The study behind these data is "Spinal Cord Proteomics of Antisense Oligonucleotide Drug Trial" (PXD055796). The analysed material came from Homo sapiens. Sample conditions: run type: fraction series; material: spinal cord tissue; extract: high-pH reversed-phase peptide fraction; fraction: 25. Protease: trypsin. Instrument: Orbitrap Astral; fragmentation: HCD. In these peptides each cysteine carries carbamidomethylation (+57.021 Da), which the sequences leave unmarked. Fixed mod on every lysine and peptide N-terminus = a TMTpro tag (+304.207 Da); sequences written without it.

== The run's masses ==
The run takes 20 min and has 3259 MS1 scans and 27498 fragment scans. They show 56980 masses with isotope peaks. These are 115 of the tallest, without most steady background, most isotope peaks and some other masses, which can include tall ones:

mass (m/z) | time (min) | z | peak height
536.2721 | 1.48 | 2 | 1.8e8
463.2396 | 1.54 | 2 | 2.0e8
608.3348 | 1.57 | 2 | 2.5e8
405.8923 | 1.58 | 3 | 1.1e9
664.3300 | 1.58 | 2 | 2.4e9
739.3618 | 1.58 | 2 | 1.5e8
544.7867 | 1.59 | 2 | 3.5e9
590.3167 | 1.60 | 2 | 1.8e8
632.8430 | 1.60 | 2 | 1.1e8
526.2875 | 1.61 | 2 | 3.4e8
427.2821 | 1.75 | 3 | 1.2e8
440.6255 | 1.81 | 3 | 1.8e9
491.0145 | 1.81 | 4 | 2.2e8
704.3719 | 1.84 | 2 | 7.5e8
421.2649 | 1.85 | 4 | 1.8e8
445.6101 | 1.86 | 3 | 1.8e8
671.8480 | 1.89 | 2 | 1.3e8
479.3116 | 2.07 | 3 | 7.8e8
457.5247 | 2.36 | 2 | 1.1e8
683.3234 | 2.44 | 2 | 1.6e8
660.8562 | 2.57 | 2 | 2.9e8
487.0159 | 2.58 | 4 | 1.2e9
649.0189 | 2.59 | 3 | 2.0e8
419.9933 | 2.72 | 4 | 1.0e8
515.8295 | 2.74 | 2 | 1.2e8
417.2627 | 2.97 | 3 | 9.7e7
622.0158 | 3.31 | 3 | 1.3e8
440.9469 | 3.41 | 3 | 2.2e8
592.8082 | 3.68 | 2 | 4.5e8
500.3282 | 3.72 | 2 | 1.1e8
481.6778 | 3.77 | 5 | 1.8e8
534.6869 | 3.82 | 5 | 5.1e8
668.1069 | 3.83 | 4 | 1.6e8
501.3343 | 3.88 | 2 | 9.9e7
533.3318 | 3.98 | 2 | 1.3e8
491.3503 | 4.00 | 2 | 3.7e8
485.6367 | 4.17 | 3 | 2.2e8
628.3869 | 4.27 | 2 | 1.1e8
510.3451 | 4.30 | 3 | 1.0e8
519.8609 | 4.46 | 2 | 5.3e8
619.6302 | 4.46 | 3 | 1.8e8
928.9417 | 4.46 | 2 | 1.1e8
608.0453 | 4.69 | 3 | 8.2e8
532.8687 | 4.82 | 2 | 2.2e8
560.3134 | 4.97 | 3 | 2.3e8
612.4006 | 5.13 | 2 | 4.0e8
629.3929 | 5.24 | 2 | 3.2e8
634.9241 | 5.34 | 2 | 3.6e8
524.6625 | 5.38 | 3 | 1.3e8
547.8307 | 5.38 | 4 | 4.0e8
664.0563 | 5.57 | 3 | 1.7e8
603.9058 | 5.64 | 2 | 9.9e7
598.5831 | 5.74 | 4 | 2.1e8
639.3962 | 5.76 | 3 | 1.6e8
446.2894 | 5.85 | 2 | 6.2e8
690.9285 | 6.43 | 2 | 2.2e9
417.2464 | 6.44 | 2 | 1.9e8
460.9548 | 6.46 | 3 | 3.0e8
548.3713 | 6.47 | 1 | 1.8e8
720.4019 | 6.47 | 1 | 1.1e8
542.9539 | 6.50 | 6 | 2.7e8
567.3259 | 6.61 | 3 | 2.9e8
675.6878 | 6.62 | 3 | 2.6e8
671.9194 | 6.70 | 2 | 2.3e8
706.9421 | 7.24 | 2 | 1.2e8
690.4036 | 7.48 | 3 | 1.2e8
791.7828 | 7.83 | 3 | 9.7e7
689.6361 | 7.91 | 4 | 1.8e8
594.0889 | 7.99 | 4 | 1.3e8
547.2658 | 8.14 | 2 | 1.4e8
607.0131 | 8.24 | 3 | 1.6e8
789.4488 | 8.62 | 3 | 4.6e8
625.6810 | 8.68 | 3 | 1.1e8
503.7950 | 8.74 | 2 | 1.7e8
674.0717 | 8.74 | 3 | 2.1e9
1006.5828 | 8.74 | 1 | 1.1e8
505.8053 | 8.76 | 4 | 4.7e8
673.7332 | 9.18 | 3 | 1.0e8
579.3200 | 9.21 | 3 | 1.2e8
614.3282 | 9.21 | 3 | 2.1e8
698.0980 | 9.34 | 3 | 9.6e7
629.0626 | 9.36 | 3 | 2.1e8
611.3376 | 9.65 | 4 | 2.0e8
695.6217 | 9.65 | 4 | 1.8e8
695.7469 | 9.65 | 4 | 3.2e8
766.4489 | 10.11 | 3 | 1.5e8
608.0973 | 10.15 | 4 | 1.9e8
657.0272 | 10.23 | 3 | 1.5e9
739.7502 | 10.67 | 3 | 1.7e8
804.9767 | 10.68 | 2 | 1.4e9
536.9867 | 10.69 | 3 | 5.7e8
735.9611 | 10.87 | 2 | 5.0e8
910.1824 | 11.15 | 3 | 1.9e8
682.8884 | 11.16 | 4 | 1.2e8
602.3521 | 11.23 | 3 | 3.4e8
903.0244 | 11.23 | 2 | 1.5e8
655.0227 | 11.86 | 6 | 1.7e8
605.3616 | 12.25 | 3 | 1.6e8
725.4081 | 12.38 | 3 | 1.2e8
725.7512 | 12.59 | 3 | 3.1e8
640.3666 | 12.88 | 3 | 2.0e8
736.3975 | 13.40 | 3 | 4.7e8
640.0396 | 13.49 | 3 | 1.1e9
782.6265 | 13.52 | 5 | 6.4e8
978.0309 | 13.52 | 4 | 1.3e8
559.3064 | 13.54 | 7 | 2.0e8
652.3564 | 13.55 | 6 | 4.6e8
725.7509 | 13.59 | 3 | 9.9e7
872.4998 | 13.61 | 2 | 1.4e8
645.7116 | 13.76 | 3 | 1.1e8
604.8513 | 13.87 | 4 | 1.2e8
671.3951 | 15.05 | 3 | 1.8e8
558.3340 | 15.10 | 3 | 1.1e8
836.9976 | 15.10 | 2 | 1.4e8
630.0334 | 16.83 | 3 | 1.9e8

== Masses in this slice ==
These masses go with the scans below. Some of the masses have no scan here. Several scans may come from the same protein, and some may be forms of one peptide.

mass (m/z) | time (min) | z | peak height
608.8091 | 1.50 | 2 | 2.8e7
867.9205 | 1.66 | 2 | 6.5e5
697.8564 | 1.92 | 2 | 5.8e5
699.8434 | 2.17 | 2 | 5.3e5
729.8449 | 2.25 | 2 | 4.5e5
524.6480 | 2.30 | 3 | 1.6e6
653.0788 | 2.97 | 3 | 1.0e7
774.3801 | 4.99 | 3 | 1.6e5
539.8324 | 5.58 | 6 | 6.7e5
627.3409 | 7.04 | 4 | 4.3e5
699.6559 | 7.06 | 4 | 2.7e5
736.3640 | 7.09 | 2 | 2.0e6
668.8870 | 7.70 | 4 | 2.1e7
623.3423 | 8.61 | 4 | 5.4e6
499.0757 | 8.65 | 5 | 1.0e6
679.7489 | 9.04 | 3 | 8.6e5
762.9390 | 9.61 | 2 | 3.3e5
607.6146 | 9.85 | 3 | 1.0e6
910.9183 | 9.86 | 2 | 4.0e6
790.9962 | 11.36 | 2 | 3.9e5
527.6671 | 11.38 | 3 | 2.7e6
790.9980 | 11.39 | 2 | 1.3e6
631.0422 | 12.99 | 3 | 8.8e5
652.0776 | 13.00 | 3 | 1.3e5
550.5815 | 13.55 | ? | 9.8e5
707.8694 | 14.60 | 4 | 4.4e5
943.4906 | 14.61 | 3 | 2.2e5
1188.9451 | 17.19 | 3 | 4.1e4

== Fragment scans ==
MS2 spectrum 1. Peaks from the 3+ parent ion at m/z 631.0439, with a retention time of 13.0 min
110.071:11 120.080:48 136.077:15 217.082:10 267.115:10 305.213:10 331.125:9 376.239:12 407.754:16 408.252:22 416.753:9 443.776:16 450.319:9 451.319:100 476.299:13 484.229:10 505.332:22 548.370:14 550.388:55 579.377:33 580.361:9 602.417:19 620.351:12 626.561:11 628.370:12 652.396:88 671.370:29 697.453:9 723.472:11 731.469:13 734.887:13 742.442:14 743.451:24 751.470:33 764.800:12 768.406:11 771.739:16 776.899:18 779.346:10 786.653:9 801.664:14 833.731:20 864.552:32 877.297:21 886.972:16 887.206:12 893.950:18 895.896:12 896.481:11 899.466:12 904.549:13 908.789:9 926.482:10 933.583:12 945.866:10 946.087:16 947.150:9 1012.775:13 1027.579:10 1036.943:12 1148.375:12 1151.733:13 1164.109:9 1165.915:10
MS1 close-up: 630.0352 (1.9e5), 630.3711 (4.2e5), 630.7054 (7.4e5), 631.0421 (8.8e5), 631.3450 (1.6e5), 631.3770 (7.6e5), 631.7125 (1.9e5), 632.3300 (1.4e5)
Rank 1: TVFVLSENFVK (confidence 99%)
Peak annotations: 120.08 [immonium F] | 305.21 [tag ion] | 331.13 [internal-SEN] | 451.32 [y1] | 505.33 [b2] | 550.39 [y2] | 652.40 [b3] | 697.45 [y3] | 723.47 [a4] | 751.47 [b4] | 864.55 [b5] | 933.58 [b6-H2O] | 1027.58 [y6]

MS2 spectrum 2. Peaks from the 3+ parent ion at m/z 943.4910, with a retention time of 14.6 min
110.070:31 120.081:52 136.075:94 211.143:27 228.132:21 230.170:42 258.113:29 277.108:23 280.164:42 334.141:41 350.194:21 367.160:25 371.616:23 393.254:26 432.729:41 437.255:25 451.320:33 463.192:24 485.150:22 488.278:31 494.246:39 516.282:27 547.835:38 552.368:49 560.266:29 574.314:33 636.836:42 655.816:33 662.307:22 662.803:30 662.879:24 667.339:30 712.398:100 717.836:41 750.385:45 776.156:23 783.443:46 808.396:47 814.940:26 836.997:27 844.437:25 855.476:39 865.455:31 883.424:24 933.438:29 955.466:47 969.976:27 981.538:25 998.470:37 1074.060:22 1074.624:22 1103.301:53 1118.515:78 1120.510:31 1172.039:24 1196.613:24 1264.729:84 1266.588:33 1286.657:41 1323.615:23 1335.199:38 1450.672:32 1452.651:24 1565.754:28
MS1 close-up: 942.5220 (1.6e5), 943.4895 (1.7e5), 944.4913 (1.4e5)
Rank 1: GQGTCFYFGELPLSLAACTK (confidence 90%)
Peak annotations: 120.08 [immonium F] | 136.08 [immonium Y] | 334.14 [internal-FGE] | 451.32 [y1] | 552.37 [y2] | 712.40 [y3] | 783.44 [y4] | 808.40 [b5] | 955.47 [b6] | 1264.73 [y9]

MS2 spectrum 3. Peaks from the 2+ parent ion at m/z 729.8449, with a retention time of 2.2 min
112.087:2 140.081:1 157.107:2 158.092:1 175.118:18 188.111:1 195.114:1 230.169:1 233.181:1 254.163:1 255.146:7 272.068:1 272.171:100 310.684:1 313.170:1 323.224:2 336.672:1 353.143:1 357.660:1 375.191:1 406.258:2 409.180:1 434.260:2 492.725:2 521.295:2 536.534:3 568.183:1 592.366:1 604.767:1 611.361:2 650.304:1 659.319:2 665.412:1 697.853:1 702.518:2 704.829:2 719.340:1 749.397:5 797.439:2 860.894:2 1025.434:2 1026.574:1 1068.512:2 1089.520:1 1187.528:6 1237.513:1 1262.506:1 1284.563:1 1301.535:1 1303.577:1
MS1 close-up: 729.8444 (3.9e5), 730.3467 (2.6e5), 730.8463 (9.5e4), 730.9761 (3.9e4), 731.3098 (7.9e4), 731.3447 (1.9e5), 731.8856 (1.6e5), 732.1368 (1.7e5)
Rank 1: ESVECYDPR (confidence 95%)
Peak annotations: 112.09 [immonium R-NH3] | 157.11 [y1-H2O] | 158.09 [y1-NH3] | 175.12 [y1] | 255.15 [y2-NH3] | 272.17 [y2] | 406.26 [a1] | 434.26 [b1] | 521.30 [b2] | 592.37 [a3] | 749.40 [b4] | 1025.43 [y8] | 1187.53 [b7] | 1284.56 [b8]

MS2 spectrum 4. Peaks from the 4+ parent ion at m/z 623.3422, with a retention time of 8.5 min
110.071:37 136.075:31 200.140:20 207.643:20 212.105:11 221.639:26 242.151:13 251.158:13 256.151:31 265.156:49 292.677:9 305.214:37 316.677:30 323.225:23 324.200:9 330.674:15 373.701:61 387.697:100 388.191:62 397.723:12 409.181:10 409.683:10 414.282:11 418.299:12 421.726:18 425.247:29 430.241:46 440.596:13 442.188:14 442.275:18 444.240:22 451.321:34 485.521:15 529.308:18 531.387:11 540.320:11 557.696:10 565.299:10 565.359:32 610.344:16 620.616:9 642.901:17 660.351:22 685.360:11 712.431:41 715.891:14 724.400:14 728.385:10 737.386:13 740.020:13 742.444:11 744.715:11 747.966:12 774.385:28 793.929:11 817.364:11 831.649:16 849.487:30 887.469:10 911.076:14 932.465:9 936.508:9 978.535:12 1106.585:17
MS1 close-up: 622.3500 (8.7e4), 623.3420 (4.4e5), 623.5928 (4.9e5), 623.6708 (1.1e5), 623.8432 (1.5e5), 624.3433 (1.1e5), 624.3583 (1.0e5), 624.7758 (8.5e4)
Rank 1: HSMNILN[Deamidated]RIQEHFNK (confidence 75%) or HSMNILNRIQ[Deamidated]EHFNK (confidence 10%)
Peak annotations (first sequence): 110.07 [immonium H] | 221.64 [b1++] | 242.15 [internal-IQ] | 256.15 [b2-H2O++] | 265.16 [b2++] | 305.21 [tag ion] | 330.67 [b3++] | 387.70 [b4++] | 414.28 [a1] | 425.25 [y4++] | 442.28 [b1] | 444.24 [b5++] | 451.32 [y1] | 529.31 [b2] | 565.36 [y2] | 610.34 [y7++] | 660.35 [b3] | 712.43 [y3] | 737.39 [y9-NH3++] | 774.39 [b4] | 793.93 [y10-NH3++] | 849.49 [y4] | 887.47 [b5] | 978.54 [y5] | 1106.59 [y6]

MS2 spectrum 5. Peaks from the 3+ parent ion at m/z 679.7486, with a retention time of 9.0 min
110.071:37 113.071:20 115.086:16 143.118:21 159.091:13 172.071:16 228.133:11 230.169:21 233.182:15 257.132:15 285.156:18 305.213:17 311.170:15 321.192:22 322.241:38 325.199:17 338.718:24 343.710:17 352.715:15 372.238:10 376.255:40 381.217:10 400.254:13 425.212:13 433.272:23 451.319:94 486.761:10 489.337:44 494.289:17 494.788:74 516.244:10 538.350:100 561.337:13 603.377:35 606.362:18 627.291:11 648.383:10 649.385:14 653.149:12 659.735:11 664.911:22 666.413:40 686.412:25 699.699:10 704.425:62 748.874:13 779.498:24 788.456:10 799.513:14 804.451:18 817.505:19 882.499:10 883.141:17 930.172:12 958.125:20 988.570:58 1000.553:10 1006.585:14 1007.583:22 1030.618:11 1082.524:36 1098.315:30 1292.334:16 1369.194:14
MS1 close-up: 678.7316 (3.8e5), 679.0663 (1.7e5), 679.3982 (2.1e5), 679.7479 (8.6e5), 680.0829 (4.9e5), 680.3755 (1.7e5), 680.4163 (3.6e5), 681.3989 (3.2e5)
Rank 1: AINTLNGLRLQSK at M+1 (confidence 75%) or AINTLN[Deamidated]GLRLQSK (confidence 10%)
Either deamidation, or the instrument picked a heavier isotope.
Peak annotations (first sequence): 285.16 [internal-LNG] | 305.21 [tag ion] | 325.20 [y3-NH3++] | 376.26 [b1] | 451.32 [y1] | 489.34 [b2] | 538.35 [y2] | 603.38 [b3] | 649.39 [y3-NH3] | 666.41 [y3] | 686.41 [b4-H2O] | 704.43 [b4] | 779.50 [y4] | 799.51 [b5-H2O] | 817.51 [b5] | 988.57 [b7]

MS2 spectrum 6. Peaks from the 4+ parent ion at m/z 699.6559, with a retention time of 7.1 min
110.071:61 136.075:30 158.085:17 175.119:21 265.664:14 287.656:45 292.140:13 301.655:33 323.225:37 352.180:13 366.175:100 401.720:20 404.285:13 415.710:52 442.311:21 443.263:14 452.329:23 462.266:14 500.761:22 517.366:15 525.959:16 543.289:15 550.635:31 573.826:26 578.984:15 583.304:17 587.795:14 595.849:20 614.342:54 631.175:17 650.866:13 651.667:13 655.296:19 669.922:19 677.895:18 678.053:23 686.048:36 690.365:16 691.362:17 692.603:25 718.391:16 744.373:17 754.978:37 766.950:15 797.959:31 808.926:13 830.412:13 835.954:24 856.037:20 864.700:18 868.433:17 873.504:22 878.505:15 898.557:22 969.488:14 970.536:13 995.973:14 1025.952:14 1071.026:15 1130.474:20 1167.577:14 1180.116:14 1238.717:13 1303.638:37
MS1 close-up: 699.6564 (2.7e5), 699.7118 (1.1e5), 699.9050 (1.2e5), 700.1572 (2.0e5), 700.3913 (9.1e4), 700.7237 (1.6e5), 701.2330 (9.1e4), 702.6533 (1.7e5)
Rank 1: CHEVIGSSLLFIHDKK (confidence 50%)
Peak annotations: 110.07 [immonium H] | 301.66 [b2++] | 366.18 [b3++] | 415.71 [b4++] | 442.31 [y2++] | 500.76 [b6++] | 587.80 [b8++] | 754.98 [y7++] | 830.41 [b4]

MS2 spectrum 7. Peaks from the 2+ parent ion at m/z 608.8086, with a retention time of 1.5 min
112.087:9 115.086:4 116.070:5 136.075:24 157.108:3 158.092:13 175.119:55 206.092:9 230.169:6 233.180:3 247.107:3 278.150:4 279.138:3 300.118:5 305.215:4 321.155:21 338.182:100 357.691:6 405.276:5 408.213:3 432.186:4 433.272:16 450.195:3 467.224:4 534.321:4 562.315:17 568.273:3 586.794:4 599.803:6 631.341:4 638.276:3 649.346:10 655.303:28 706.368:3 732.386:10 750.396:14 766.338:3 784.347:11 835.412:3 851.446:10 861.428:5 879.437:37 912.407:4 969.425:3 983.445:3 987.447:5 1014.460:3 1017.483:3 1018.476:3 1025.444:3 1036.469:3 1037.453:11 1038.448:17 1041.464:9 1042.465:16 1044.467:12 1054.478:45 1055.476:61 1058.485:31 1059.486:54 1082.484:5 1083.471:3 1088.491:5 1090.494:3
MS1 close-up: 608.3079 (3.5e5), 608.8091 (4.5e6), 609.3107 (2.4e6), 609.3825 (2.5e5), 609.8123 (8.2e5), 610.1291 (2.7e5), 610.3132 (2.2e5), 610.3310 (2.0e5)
Rank 1: QESTEYR (confidence 99%)
Peak annotations: 112.09 [immonium R-NH3] | 136.08 [immonium Y] | 157.11 [y1-H2O] | 158.09 [y1-NH3] | 175.12 [y1] | 305.22 [tag ion] | 321.16 [y2-NH3] | 338.18 [y2] | 405.28 [a1] | 433.27 [b1] | 450.20 [y3-NH3] | 467.22 [y3] | 534.32 [a2] | 562.32 [b2] | 568.27 [y4] | 599.80 [prec-H2O++] | 631.34 [b3-H2O] | 638.28 [y5-NH3] | 649.35 [b3] | 655.30 [y5] | 732.39 [b4-H2O] | 750.40 [b4] | 766.34 [y6-H2O] | 784.35 [y6] | 851.45 [a5] | 861.43 [b5-H2O] | 879.44 [b5]

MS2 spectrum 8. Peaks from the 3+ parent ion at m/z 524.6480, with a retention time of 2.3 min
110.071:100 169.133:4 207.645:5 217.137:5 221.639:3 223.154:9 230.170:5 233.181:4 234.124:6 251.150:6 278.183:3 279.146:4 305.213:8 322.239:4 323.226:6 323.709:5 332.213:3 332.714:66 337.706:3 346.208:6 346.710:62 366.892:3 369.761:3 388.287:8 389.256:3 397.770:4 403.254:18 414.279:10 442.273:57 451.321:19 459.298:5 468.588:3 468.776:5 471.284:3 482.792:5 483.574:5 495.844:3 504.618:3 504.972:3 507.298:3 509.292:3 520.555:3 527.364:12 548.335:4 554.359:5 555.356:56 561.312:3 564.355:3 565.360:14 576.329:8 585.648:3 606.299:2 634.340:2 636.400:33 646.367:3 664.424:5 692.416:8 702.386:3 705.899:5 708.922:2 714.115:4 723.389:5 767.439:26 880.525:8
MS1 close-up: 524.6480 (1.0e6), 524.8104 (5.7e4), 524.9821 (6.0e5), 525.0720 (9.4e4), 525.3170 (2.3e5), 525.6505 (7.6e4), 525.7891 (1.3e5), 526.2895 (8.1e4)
Rank 1: HLHLMANK (confidence 99%)
Peak annotations: 110.07 [immonium H] | 221.64 [b1++] | 223.15 [internal-LH-CO] | 251.15 [internal-LH] | 278.18 [b2++] | 305.21 [tag ion] | 337.71 [b3-H2O++] | 346.71 [b3++] | 403.25 [b4++] | 414.28 [a1] | 442.27 [b1] | 451.32 [y1] | 468.78 [b5++] | 509.29 [y6++] | 527.36 [a2] | 548.34 [y2-NH3] | 555.36 [b2] | 561.31 [b7++] | 565.36 [y2] | 636.40 [y3] | 664.42 [a3] | 692.42 [b3] | 767.44 [y4] | 880.53 [y5]

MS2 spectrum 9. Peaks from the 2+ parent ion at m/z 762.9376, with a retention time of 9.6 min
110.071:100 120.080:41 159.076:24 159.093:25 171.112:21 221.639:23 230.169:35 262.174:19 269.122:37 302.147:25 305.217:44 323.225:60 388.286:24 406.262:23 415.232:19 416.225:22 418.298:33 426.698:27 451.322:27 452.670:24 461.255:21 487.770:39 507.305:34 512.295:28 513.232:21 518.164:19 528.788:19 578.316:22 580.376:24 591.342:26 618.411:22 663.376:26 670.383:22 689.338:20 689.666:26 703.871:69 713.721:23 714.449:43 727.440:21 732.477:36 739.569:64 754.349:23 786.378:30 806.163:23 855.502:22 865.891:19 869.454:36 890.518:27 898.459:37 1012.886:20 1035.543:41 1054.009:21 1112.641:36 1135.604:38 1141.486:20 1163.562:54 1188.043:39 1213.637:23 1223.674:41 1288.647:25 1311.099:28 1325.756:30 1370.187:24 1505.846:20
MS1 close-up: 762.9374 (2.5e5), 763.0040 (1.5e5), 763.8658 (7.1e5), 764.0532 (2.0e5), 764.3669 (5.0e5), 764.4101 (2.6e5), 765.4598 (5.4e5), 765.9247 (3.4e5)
Rank 1: no confident match

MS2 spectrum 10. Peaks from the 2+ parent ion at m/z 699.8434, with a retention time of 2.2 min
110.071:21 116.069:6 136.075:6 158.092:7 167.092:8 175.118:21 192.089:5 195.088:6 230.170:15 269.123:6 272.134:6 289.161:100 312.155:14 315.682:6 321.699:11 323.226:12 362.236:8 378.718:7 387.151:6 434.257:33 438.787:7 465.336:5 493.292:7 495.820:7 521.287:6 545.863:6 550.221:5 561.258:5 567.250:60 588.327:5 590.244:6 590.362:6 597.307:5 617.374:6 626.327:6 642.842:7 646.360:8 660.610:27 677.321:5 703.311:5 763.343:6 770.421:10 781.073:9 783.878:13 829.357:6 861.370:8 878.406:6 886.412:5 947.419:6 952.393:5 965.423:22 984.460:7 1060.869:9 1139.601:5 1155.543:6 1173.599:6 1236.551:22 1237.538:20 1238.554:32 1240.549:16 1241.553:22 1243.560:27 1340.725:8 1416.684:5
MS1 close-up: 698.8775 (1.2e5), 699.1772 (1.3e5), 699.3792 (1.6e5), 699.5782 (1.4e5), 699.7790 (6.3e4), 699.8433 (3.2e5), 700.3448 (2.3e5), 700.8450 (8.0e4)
Rank 1: ESPVDYDGGR (confidence 99%)
Peak annotations: 136.08 [immonium Y] | 158.09 [y1-NH3] | 175.12 [y1] | 272.13 [y3-NH3] | 289.16 [y3] | 312.16 [internal-PVD] | 434.26 [b1] | 493.29 [a2] | 521.29 [b2] | 550.22 [y5-NH3] | 567.25 [y5] | 590.24 [internal-PVDYD] | 763.34 [y7-H2O] | 861.37 [y8-NH3] | 878.41 [y8] | 947.42 [y9-H2O] | 965.42 [y9]

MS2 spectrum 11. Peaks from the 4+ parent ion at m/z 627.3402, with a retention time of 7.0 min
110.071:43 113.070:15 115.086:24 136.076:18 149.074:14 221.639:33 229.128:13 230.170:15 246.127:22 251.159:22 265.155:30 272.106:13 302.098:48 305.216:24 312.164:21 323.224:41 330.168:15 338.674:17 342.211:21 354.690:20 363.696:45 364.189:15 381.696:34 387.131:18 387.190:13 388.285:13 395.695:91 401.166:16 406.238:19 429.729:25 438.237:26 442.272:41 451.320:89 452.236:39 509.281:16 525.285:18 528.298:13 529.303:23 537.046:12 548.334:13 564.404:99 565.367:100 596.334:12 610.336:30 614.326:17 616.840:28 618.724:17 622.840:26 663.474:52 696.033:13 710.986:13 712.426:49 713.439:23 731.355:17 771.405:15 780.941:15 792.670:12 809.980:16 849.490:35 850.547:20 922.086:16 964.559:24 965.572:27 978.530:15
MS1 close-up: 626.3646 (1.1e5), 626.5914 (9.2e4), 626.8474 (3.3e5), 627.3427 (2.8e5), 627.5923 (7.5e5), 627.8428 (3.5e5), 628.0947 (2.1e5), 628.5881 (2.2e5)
Rank 1: HSM[Oxidation]NILN[Deamidated]RIQEHFNK (confidence 75%) or HSM[Oxidation]NILNRIQ[Deamidated]EHFNK (confidence 15%)
Peak annotations (first sequence): 110.07 [immonium H] | 221.64 [b1++] | 265.16 [b2++] | 305.22 [tag ion] | 338.67 [b3++] | 395.70 [b4++] | 442.27 [b1] | 451.32 [y1] | 452.24 [b5++] | 529.30 [b2] | 548.33 [y2-NH3] | 565.37 [y2] | 610.34 [y7++] | 622.84 [prec-H2O++++] | 712.43 [y3] | 849.49 [y4] | 978.53 [y5]

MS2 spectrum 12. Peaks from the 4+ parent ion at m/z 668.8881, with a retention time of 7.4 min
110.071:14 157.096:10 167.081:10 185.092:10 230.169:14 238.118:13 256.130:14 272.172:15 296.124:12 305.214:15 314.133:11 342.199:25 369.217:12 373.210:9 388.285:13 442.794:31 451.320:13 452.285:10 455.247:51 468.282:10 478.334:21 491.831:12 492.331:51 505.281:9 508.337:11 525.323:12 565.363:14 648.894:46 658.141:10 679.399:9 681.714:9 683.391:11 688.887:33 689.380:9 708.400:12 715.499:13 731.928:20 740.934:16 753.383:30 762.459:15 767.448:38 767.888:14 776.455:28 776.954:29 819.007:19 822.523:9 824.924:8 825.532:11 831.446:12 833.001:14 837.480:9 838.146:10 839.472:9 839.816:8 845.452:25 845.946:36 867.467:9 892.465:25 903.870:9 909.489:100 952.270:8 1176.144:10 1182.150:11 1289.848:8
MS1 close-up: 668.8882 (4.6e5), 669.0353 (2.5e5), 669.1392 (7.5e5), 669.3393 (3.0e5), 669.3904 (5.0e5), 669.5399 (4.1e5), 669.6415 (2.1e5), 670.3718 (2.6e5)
Rank 1: FKVPSEPSALVPESAPRPR (confidence 99%)
Peak annotations: 157.10 [internal-PS-CO] | 167.08 [internal-PS-H2O] | 185.09 [internal-PS] | 238.12 [internal-PSA-H2O] | 256.13 [internal-PSA] | 272.17 [y2] | 296.12 [internal-PSE-H2O] | 305.21 [tag ion] | 314.13 [internal-PSE] | 342.20 [y6++] | 442.79 [b2++] | 452.29 [b1] | 455.25 [y8++] | 468.28 [internal-PSALV] | 492.33 [b3++] | 525.32 [y4] | 648.89 [b6++] | 683.39 [y6] | 688.89 [y13++] | 731.93 [b8-H2O++] | 740.93 [b8++] | 767.45 [b9-H2O++] | 776.46 [b9++] | 776.95 [b9++ M+1] | 833.00 [b10++] | 845.45 [y16++] | 845.95 [y16++ M+1] | 892.47 [y8-NH3] | 909.49 [y8]

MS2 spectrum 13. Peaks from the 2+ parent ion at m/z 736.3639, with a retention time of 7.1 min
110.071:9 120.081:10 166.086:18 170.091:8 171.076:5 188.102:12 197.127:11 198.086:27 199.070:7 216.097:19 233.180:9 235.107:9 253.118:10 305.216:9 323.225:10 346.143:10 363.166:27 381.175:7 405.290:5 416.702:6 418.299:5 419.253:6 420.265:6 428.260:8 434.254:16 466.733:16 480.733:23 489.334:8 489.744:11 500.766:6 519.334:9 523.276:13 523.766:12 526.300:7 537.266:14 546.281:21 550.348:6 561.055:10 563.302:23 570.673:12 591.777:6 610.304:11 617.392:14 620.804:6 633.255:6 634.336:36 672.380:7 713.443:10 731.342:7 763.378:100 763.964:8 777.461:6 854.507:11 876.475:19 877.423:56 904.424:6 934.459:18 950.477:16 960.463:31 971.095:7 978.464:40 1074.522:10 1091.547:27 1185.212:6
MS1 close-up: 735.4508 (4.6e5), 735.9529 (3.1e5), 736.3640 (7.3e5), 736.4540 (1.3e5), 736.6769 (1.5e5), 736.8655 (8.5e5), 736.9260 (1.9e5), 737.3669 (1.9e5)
Rank 1: EEAENTLQSF (confidence 99%)
Peak annotations: 120.08 [immonium F] | 166.09 [y1] | 188.10 [internal-NT-CO] | 198.09 [internal-NT-H2O] | 216.10 [internal-NT] | 235.11 [y2-H2O] | 253.12 [y2] | 305.22 [tag ion] | 363.17 [y3-H2O] | 381.18 [y3] | 434.25 [b1] | 563.30 [b2] | 634.34 [b3] | 763.38 [b4] | 877.42 [b5] | 950.48 [a6] | 960.46 [b6-H2O] | 978.46 [b6] | 1074.52 [b7-NH3] | 1091.55 [b7]

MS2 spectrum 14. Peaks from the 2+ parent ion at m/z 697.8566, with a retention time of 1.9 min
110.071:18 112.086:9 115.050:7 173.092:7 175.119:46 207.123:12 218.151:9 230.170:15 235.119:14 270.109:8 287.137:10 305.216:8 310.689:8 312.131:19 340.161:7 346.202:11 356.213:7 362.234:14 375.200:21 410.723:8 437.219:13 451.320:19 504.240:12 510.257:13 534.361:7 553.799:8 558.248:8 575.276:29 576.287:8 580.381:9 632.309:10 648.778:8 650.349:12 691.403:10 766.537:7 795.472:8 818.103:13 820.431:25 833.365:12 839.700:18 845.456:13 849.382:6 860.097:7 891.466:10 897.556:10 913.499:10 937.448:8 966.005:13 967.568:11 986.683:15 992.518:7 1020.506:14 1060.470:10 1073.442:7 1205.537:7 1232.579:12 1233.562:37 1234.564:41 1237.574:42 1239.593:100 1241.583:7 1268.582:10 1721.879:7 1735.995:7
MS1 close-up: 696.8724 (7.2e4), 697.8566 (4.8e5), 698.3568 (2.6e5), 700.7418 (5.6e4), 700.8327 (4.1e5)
Rank 1: GSLEEAEAER (confidence 99%)
Peak annotations: 112.09 [immonium R-NH3] | 175.12 [y1] | 287.14 [y2-NH3] | 305.22 [tag ion] | 362.23 [b1] | 375.20 [y3] | 504.24 [y4] | 534.36 [a3] | 558.25 [y5-NH3] | 575.28 [y5] | 691.40 [b4] | 820.43 [b5] | 833.37 [y7] | 891.47 [b6] | 992.52 [a7] | 1020.51 [b7]

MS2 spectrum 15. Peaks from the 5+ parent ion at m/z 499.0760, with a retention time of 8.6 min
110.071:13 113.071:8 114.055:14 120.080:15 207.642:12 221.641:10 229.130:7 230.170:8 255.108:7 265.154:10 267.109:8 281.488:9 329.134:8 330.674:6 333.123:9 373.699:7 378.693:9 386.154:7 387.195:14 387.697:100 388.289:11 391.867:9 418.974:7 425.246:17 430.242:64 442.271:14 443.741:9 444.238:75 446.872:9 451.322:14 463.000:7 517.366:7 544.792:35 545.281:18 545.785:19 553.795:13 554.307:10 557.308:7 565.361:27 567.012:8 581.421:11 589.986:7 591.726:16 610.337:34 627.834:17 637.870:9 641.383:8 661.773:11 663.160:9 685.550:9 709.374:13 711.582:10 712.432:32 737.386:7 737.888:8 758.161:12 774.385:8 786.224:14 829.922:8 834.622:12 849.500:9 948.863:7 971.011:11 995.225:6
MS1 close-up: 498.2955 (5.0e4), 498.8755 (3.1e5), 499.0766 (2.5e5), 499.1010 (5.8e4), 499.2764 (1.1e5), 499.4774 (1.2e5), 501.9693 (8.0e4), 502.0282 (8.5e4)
Rank 1: HSMNILN[Deamidated]RIQEHFNK at M+1 (confidence 80%) or HSMNILNRIQ[Deamidated]EHFNK at M+1 (confidence 10%)
Peak annotations (first sequence): 110.07 [immonium H] | 120.08 [immonium F] | 221.64 [b1++] | 265.15 [b2++] | 267.11 [internal-EH] | 330.67 [b3++] | 333.12 [internal-SMN] | 378.69 [b4-H2O++] | 387.70 [b4++] | 425.25 [y4++] | 442.27 [b1] | 444.24 [b5++] | 451.32 [y1] | 544.79 [y6-H2O++] | 545.28 [y6-NH3++] | 545.79 [y6-NH3++ M+1] | 553.80 [y6++] | 565.36 [y2] | 610.34 [y7++] | 627.83 [b8-NH3++] | 712.43 [y3] | 737.39 [y9-NH3++] | 737.89 [y9-NH3++ M+1] | 774.39 [b4]

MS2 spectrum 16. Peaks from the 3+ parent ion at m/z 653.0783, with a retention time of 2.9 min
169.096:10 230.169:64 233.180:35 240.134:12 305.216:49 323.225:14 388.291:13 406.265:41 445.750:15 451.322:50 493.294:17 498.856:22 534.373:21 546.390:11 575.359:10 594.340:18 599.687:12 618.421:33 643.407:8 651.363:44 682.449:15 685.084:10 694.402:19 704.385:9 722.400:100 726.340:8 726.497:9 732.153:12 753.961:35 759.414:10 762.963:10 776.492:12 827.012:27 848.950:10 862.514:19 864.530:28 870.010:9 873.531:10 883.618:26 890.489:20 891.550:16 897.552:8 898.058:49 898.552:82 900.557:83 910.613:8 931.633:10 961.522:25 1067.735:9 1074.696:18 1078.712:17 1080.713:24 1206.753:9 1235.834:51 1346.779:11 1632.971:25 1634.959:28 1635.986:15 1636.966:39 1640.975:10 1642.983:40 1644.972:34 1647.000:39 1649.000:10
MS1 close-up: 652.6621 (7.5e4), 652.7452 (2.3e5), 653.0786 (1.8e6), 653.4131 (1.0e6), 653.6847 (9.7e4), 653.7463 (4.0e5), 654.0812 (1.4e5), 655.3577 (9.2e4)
Rank 1: TSTGAPAAIKK (confidence 99%)
Peak annotations: 240.13 [internal-APA] | 305.22 [tag ion] | 406.27 [b1] | 451.32 [y1] | 493.29 [b2] | 498.86 [y3++] | 534.37 [y4++] | 594.34 [b3] | 618.42 [y6++] | 651.36 [b4] | 682.45 [y8++] | 694.40 [a5] | 704.39 [b5-H2O] | 722.40 [b5] | 753.96 [b10++] | 776.49 [y10++] | 883.62 [y2] | 890.49 [b7] | 961.52 [b8] | 1067.74 [y4] | 1235.83 [y6]

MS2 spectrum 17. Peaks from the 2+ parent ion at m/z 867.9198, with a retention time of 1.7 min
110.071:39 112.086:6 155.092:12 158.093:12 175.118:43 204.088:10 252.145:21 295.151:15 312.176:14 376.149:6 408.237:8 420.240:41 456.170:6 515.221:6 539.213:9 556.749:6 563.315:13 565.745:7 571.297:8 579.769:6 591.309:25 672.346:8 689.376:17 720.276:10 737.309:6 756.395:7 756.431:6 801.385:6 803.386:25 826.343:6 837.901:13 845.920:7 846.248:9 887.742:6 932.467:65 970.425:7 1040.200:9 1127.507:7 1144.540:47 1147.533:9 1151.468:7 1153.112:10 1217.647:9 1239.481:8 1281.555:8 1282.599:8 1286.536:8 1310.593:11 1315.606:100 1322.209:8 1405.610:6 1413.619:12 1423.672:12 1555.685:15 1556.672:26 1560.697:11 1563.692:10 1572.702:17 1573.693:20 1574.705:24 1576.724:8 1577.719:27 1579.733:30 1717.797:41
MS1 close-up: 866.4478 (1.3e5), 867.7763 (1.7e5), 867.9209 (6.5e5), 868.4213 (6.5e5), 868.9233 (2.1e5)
Rank 1: DGNPDNETYLHR (confidence 99%)
Peak annotations: 110.07 [immonium H] | 112.09 [immonium R-NH3] | 158.09 [y1-NH3] | 175.12 [y1] | 295.15 [y2-NH3] | 312.18 [y2] | 408.24 [y3-NH3] | 420.24 [b1] | 456.17 [internal-PDNE] | 563.32 [a3] | 571.30 [y4-NH3] | 591.31 [b3] | 672.35 [y5-NH3] | 689.38 [y5] | 801.39 [y6-NH3] | 803.39 [b5] | 932.47 [y7] | 1127.51 [y9-NH3] | 1144.54 [y9] | 1147.53 [b8] | 1282.60 [a9] | 1310.59 [b9] | 1315.61 [y11] | 1423.67 [b10] | 1560.70 [b11]

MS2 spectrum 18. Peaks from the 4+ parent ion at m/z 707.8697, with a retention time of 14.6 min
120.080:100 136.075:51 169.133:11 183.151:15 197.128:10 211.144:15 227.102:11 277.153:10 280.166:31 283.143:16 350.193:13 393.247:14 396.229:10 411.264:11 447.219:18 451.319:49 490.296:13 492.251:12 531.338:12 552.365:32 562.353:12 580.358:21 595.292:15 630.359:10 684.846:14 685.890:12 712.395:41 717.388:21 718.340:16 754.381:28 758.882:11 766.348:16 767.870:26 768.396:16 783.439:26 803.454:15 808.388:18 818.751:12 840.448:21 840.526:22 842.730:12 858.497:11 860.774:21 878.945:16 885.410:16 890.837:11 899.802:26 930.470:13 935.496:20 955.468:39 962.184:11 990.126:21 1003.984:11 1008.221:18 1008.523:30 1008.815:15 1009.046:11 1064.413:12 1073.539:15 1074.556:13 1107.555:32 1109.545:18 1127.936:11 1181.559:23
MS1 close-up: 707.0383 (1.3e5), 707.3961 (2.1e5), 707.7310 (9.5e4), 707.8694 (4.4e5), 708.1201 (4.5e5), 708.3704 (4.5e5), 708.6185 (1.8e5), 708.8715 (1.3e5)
Same neutral mass as scan 2, at another charge and at about the same time. Shared peaks include that scan's b5, b6, y1, y2, y3 and y4.
Rank 1: GQGTCFYFGELPLSLAACTK (confidence 90%)
Peak annotations: 120.08 [immonium F] | 136.08 [immonium Y] | 447.22 [internal-FGEL] | 451.32 [y1] | 490.30 [b2] | 552.37 [y2] | 630.36 [b4-H2O] | 712.40 [y3] | 783.44 [y4] | 808.39 [b5] | 955.47 [b6]

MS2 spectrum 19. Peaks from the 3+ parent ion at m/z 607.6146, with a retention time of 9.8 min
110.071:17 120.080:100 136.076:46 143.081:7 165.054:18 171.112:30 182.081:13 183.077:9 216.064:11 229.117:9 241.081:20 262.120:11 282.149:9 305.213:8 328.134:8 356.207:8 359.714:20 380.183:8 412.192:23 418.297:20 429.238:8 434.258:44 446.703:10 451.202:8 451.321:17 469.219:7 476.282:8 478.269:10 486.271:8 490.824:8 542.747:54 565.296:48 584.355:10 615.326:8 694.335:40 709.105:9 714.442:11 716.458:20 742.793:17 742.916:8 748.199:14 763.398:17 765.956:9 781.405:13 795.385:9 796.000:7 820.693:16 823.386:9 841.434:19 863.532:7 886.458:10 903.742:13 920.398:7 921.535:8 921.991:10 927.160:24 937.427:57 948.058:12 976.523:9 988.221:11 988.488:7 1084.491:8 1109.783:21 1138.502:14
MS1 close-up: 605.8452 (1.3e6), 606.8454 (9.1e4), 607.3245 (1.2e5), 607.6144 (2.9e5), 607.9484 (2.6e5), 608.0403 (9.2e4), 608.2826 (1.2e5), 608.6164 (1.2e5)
Rank 1: EMEENFAVEAANY (confidence 99%)
Peak annotations: 120.08 [immonium F] | 136.08 [immonium Y] | 182.08 [y1] | 305.21 [tag ion] | 434.26 [b1] | 565.30 [b2] | 694.34 [b3] | 795.39 [a4] | 823.39 [b4] | 920.40 [b5-NH3] | 937.43 [b5] | 1084.49 [b6] | 1138.50 [b7-NH3]

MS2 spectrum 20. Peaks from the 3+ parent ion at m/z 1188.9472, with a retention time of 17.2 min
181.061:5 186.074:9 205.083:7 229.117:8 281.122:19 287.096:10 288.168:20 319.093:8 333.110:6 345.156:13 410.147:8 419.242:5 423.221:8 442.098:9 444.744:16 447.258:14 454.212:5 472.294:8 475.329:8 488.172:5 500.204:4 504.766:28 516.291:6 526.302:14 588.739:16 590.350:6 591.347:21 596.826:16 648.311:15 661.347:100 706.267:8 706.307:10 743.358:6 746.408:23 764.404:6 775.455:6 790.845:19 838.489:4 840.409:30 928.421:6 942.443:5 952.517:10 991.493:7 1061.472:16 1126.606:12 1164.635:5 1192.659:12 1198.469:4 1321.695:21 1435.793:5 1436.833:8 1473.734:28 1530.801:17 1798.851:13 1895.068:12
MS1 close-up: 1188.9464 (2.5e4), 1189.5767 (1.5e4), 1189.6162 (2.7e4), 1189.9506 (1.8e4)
Rank 1: VADSSPFALELLISDDCFVLDNGLCGK at M+1 (confidence 90%)
Peak annotations: 475.33 [b2] | 590.35 [b3] | 746.41 [b5-H2O] | 764.40 [b5] | 838.49 [y5] | 952.52 [y6] | 1192.66 [b9] | 1321.70 [b10] | 1798.85 [y13-H2O]

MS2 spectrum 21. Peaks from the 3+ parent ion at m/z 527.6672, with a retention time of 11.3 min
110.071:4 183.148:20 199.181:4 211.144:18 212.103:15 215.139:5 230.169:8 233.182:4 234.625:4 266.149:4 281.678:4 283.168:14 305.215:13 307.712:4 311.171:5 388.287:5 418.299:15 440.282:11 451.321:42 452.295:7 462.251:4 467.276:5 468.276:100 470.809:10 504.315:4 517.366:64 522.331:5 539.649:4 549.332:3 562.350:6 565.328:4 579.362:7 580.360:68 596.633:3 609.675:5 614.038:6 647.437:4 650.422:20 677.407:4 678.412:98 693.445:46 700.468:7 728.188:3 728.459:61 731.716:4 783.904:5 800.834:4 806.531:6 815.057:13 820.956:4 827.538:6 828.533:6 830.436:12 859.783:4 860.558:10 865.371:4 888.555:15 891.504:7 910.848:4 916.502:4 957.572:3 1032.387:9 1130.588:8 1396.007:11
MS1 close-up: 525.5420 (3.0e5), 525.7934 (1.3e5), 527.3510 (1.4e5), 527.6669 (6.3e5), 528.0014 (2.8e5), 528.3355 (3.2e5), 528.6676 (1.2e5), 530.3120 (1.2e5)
Rank 1: YPLPLIEK (confidence 99%)
Peak annotations: 183.15 [internal-PL-CO] | 211.14 [internal-PL] | 281.68 [y2-H2O++] | 305.22 [tag ion] | 440.28 [a1] | 451.32 [y1] | 452.30 [y5++] | 468.28 [b1] | 562.35 [y2-H2O] | 565.33 [b2] | 580.36 [y2] | 650.42 [a3] | 678.41 [b3] | 693.45 [y3] | 806.53 [y4] | 860.56 [a5] | 888.56 [b5]

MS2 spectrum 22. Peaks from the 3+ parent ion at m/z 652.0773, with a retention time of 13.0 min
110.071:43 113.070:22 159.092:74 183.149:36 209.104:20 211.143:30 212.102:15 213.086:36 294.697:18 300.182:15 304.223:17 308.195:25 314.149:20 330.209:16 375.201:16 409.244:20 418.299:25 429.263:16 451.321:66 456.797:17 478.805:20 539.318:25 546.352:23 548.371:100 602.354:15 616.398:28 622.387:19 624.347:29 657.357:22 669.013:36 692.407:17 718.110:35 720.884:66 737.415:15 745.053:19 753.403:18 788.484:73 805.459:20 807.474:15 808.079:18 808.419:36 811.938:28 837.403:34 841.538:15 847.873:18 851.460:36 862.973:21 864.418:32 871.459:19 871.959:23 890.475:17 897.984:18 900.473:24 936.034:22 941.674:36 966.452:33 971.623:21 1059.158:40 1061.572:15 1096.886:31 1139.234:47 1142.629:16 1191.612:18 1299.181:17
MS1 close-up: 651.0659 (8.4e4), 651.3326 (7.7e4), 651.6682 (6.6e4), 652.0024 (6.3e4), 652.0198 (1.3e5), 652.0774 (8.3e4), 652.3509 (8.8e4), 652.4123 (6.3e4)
Rank 1: IQLEPLPPLTPK (confidence 99%)
Peak annotations: 418.30 [b1] | 451.32 [y1] | 478.81 [y6++] | 546.35 [b2] | 548.37 [y2] | 788.48 [b4] | 841.54 [y5-H2O]

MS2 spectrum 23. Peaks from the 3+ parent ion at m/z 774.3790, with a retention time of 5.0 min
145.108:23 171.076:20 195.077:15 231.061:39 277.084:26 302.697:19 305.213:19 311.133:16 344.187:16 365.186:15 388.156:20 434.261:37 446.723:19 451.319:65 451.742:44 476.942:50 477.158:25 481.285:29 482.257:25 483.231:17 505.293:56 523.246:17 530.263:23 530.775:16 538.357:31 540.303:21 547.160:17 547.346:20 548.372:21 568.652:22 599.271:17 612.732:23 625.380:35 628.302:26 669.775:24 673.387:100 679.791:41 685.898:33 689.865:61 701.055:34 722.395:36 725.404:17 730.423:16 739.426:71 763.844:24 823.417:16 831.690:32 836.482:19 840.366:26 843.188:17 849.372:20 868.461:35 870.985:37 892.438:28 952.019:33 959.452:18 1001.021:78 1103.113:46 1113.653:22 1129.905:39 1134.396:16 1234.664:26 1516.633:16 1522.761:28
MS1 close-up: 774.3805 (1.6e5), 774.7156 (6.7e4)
Rank 1: EIEM[Oxidation]SVDDDDINSSK (confidence 99%)
Peak annotations: 305.21 [tag ion] | 434.26 [b1] | 451.32 [y1] | 538.36 [y2] | 547.35 [b2] | 625.38 [y3] | 722.40 [y4-NH3] | 739.43 [y4] | 823.42 [b4] | 892.44 [b5-H2O]

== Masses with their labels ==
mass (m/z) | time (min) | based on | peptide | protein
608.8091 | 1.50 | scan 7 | QESTEYR | VIM
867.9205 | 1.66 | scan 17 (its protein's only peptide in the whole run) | DGNPDNETYLHR | DDX19A (or a close relative) (rests on one peptide)
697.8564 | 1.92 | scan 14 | GSLEEAEAER | ANLN
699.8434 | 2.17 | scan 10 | ESPVDYDGGR | PDIA6
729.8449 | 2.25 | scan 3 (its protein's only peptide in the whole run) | ESVECYDPR | GAN (rests on one peptide)
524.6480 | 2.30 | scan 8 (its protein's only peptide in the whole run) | HLHLMANK | THNSL1 (rests on one peptide)
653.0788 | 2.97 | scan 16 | TSTGAPAAIKK | CAPG
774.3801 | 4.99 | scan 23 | EIEM[Oxidation]SVDDDDINSSK | ANLN
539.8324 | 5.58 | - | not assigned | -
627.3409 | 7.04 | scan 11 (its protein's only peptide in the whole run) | HSM[Oxidation]NILN[Deamidated]RIQEHFNK (uncertain) | DDX19A (or a close relative) (rests on one peptide)
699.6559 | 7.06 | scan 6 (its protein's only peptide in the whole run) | CHEVIGSSLLFIHDKK (uncertain) | ITPKB, if the peptide is right (rests on one peptide)
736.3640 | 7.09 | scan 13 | EEAENTLQSF | VIM
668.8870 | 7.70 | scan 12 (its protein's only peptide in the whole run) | FKVPSEPSALVPESAPRPR | NACAD (rests on one peptide)
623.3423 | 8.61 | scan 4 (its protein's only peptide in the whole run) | HSMNILN[Deamidated]RIQEHFNK (uncertain) | DDX19A (or a close relative) (rests on one peptide)
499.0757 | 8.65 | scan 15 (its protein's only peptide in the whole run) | HSMNILN[Deamidated]RIQEHFNK at M+1 (uncertain) | DDX19A (or a close relative) (rests on one peptide)
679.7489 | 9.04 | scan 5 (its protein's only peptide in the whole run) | AINTLNGLRLQSK at M+1 (uncertain) | ELAVL1 (rests on one peptide)
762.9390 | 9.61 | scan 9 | not assigned | -
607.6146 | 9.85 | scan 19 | EMEENFAVEAANY | VIM
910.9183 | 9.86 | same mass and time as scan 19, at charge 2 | EMEENFAVEAANY | VIM
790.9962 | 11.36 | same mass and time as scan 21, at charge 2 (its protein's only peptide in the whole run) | YPLPLIEK | CYB5R2 (rests on one peptide)
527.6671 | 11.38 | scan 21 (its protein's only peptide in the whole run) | YPLPLIEK | CYB5R2 (rests on one peptide)
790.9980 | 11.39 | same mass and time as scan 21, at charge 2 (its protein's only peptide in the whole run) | YPLPLIEK | CYB5R2 (rests on one peptide)
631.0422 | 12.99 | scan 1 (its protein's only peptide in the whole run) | TVFVLSENFVK | TLR2 (rests on one peptide)
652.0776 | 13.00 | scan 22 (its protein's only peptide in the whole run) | IQLEPLPPLTPK | TUT7 (rests on one peptide)
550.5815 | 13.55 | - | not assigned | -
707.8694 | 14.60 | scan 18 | GQGTCFYFGELPLSLAACTK | TRPV2
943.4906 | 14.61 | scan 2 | GQGTCFYFGELPLSLAACTK | TRPV2
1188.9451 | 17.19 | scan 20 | VADSSPFALELLISDDCFVLDNGLCGK at M+1 | CAPG

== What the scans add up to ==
- Scans 4, 11, 15 and 17: 2 peptides of ATP-dependent RNA helicase DDX19A (DDX19A, Q9NUU7). These scans cover residues 414-425 and 446-460 of its 478 residues. Each could also come from a close relative.
- Scans 7, 13 and 19: 3 peptides of Vimentin (VIM, P08670). These scans cover residues 197-206, 314-320 and 346-358 of its 466 residues.
- Scans 14 and 23: 2 peptides of Anillin (ANLN, Q9NQW6). These scans cover residues 549-563 and 752-761 of its 1124 residues.
- Scans 16 and 20: 2 peptides of Macrophage-capping protein (CAPG, P40121). These scans cover residues 128-138 and 266-292 of its 348 residues.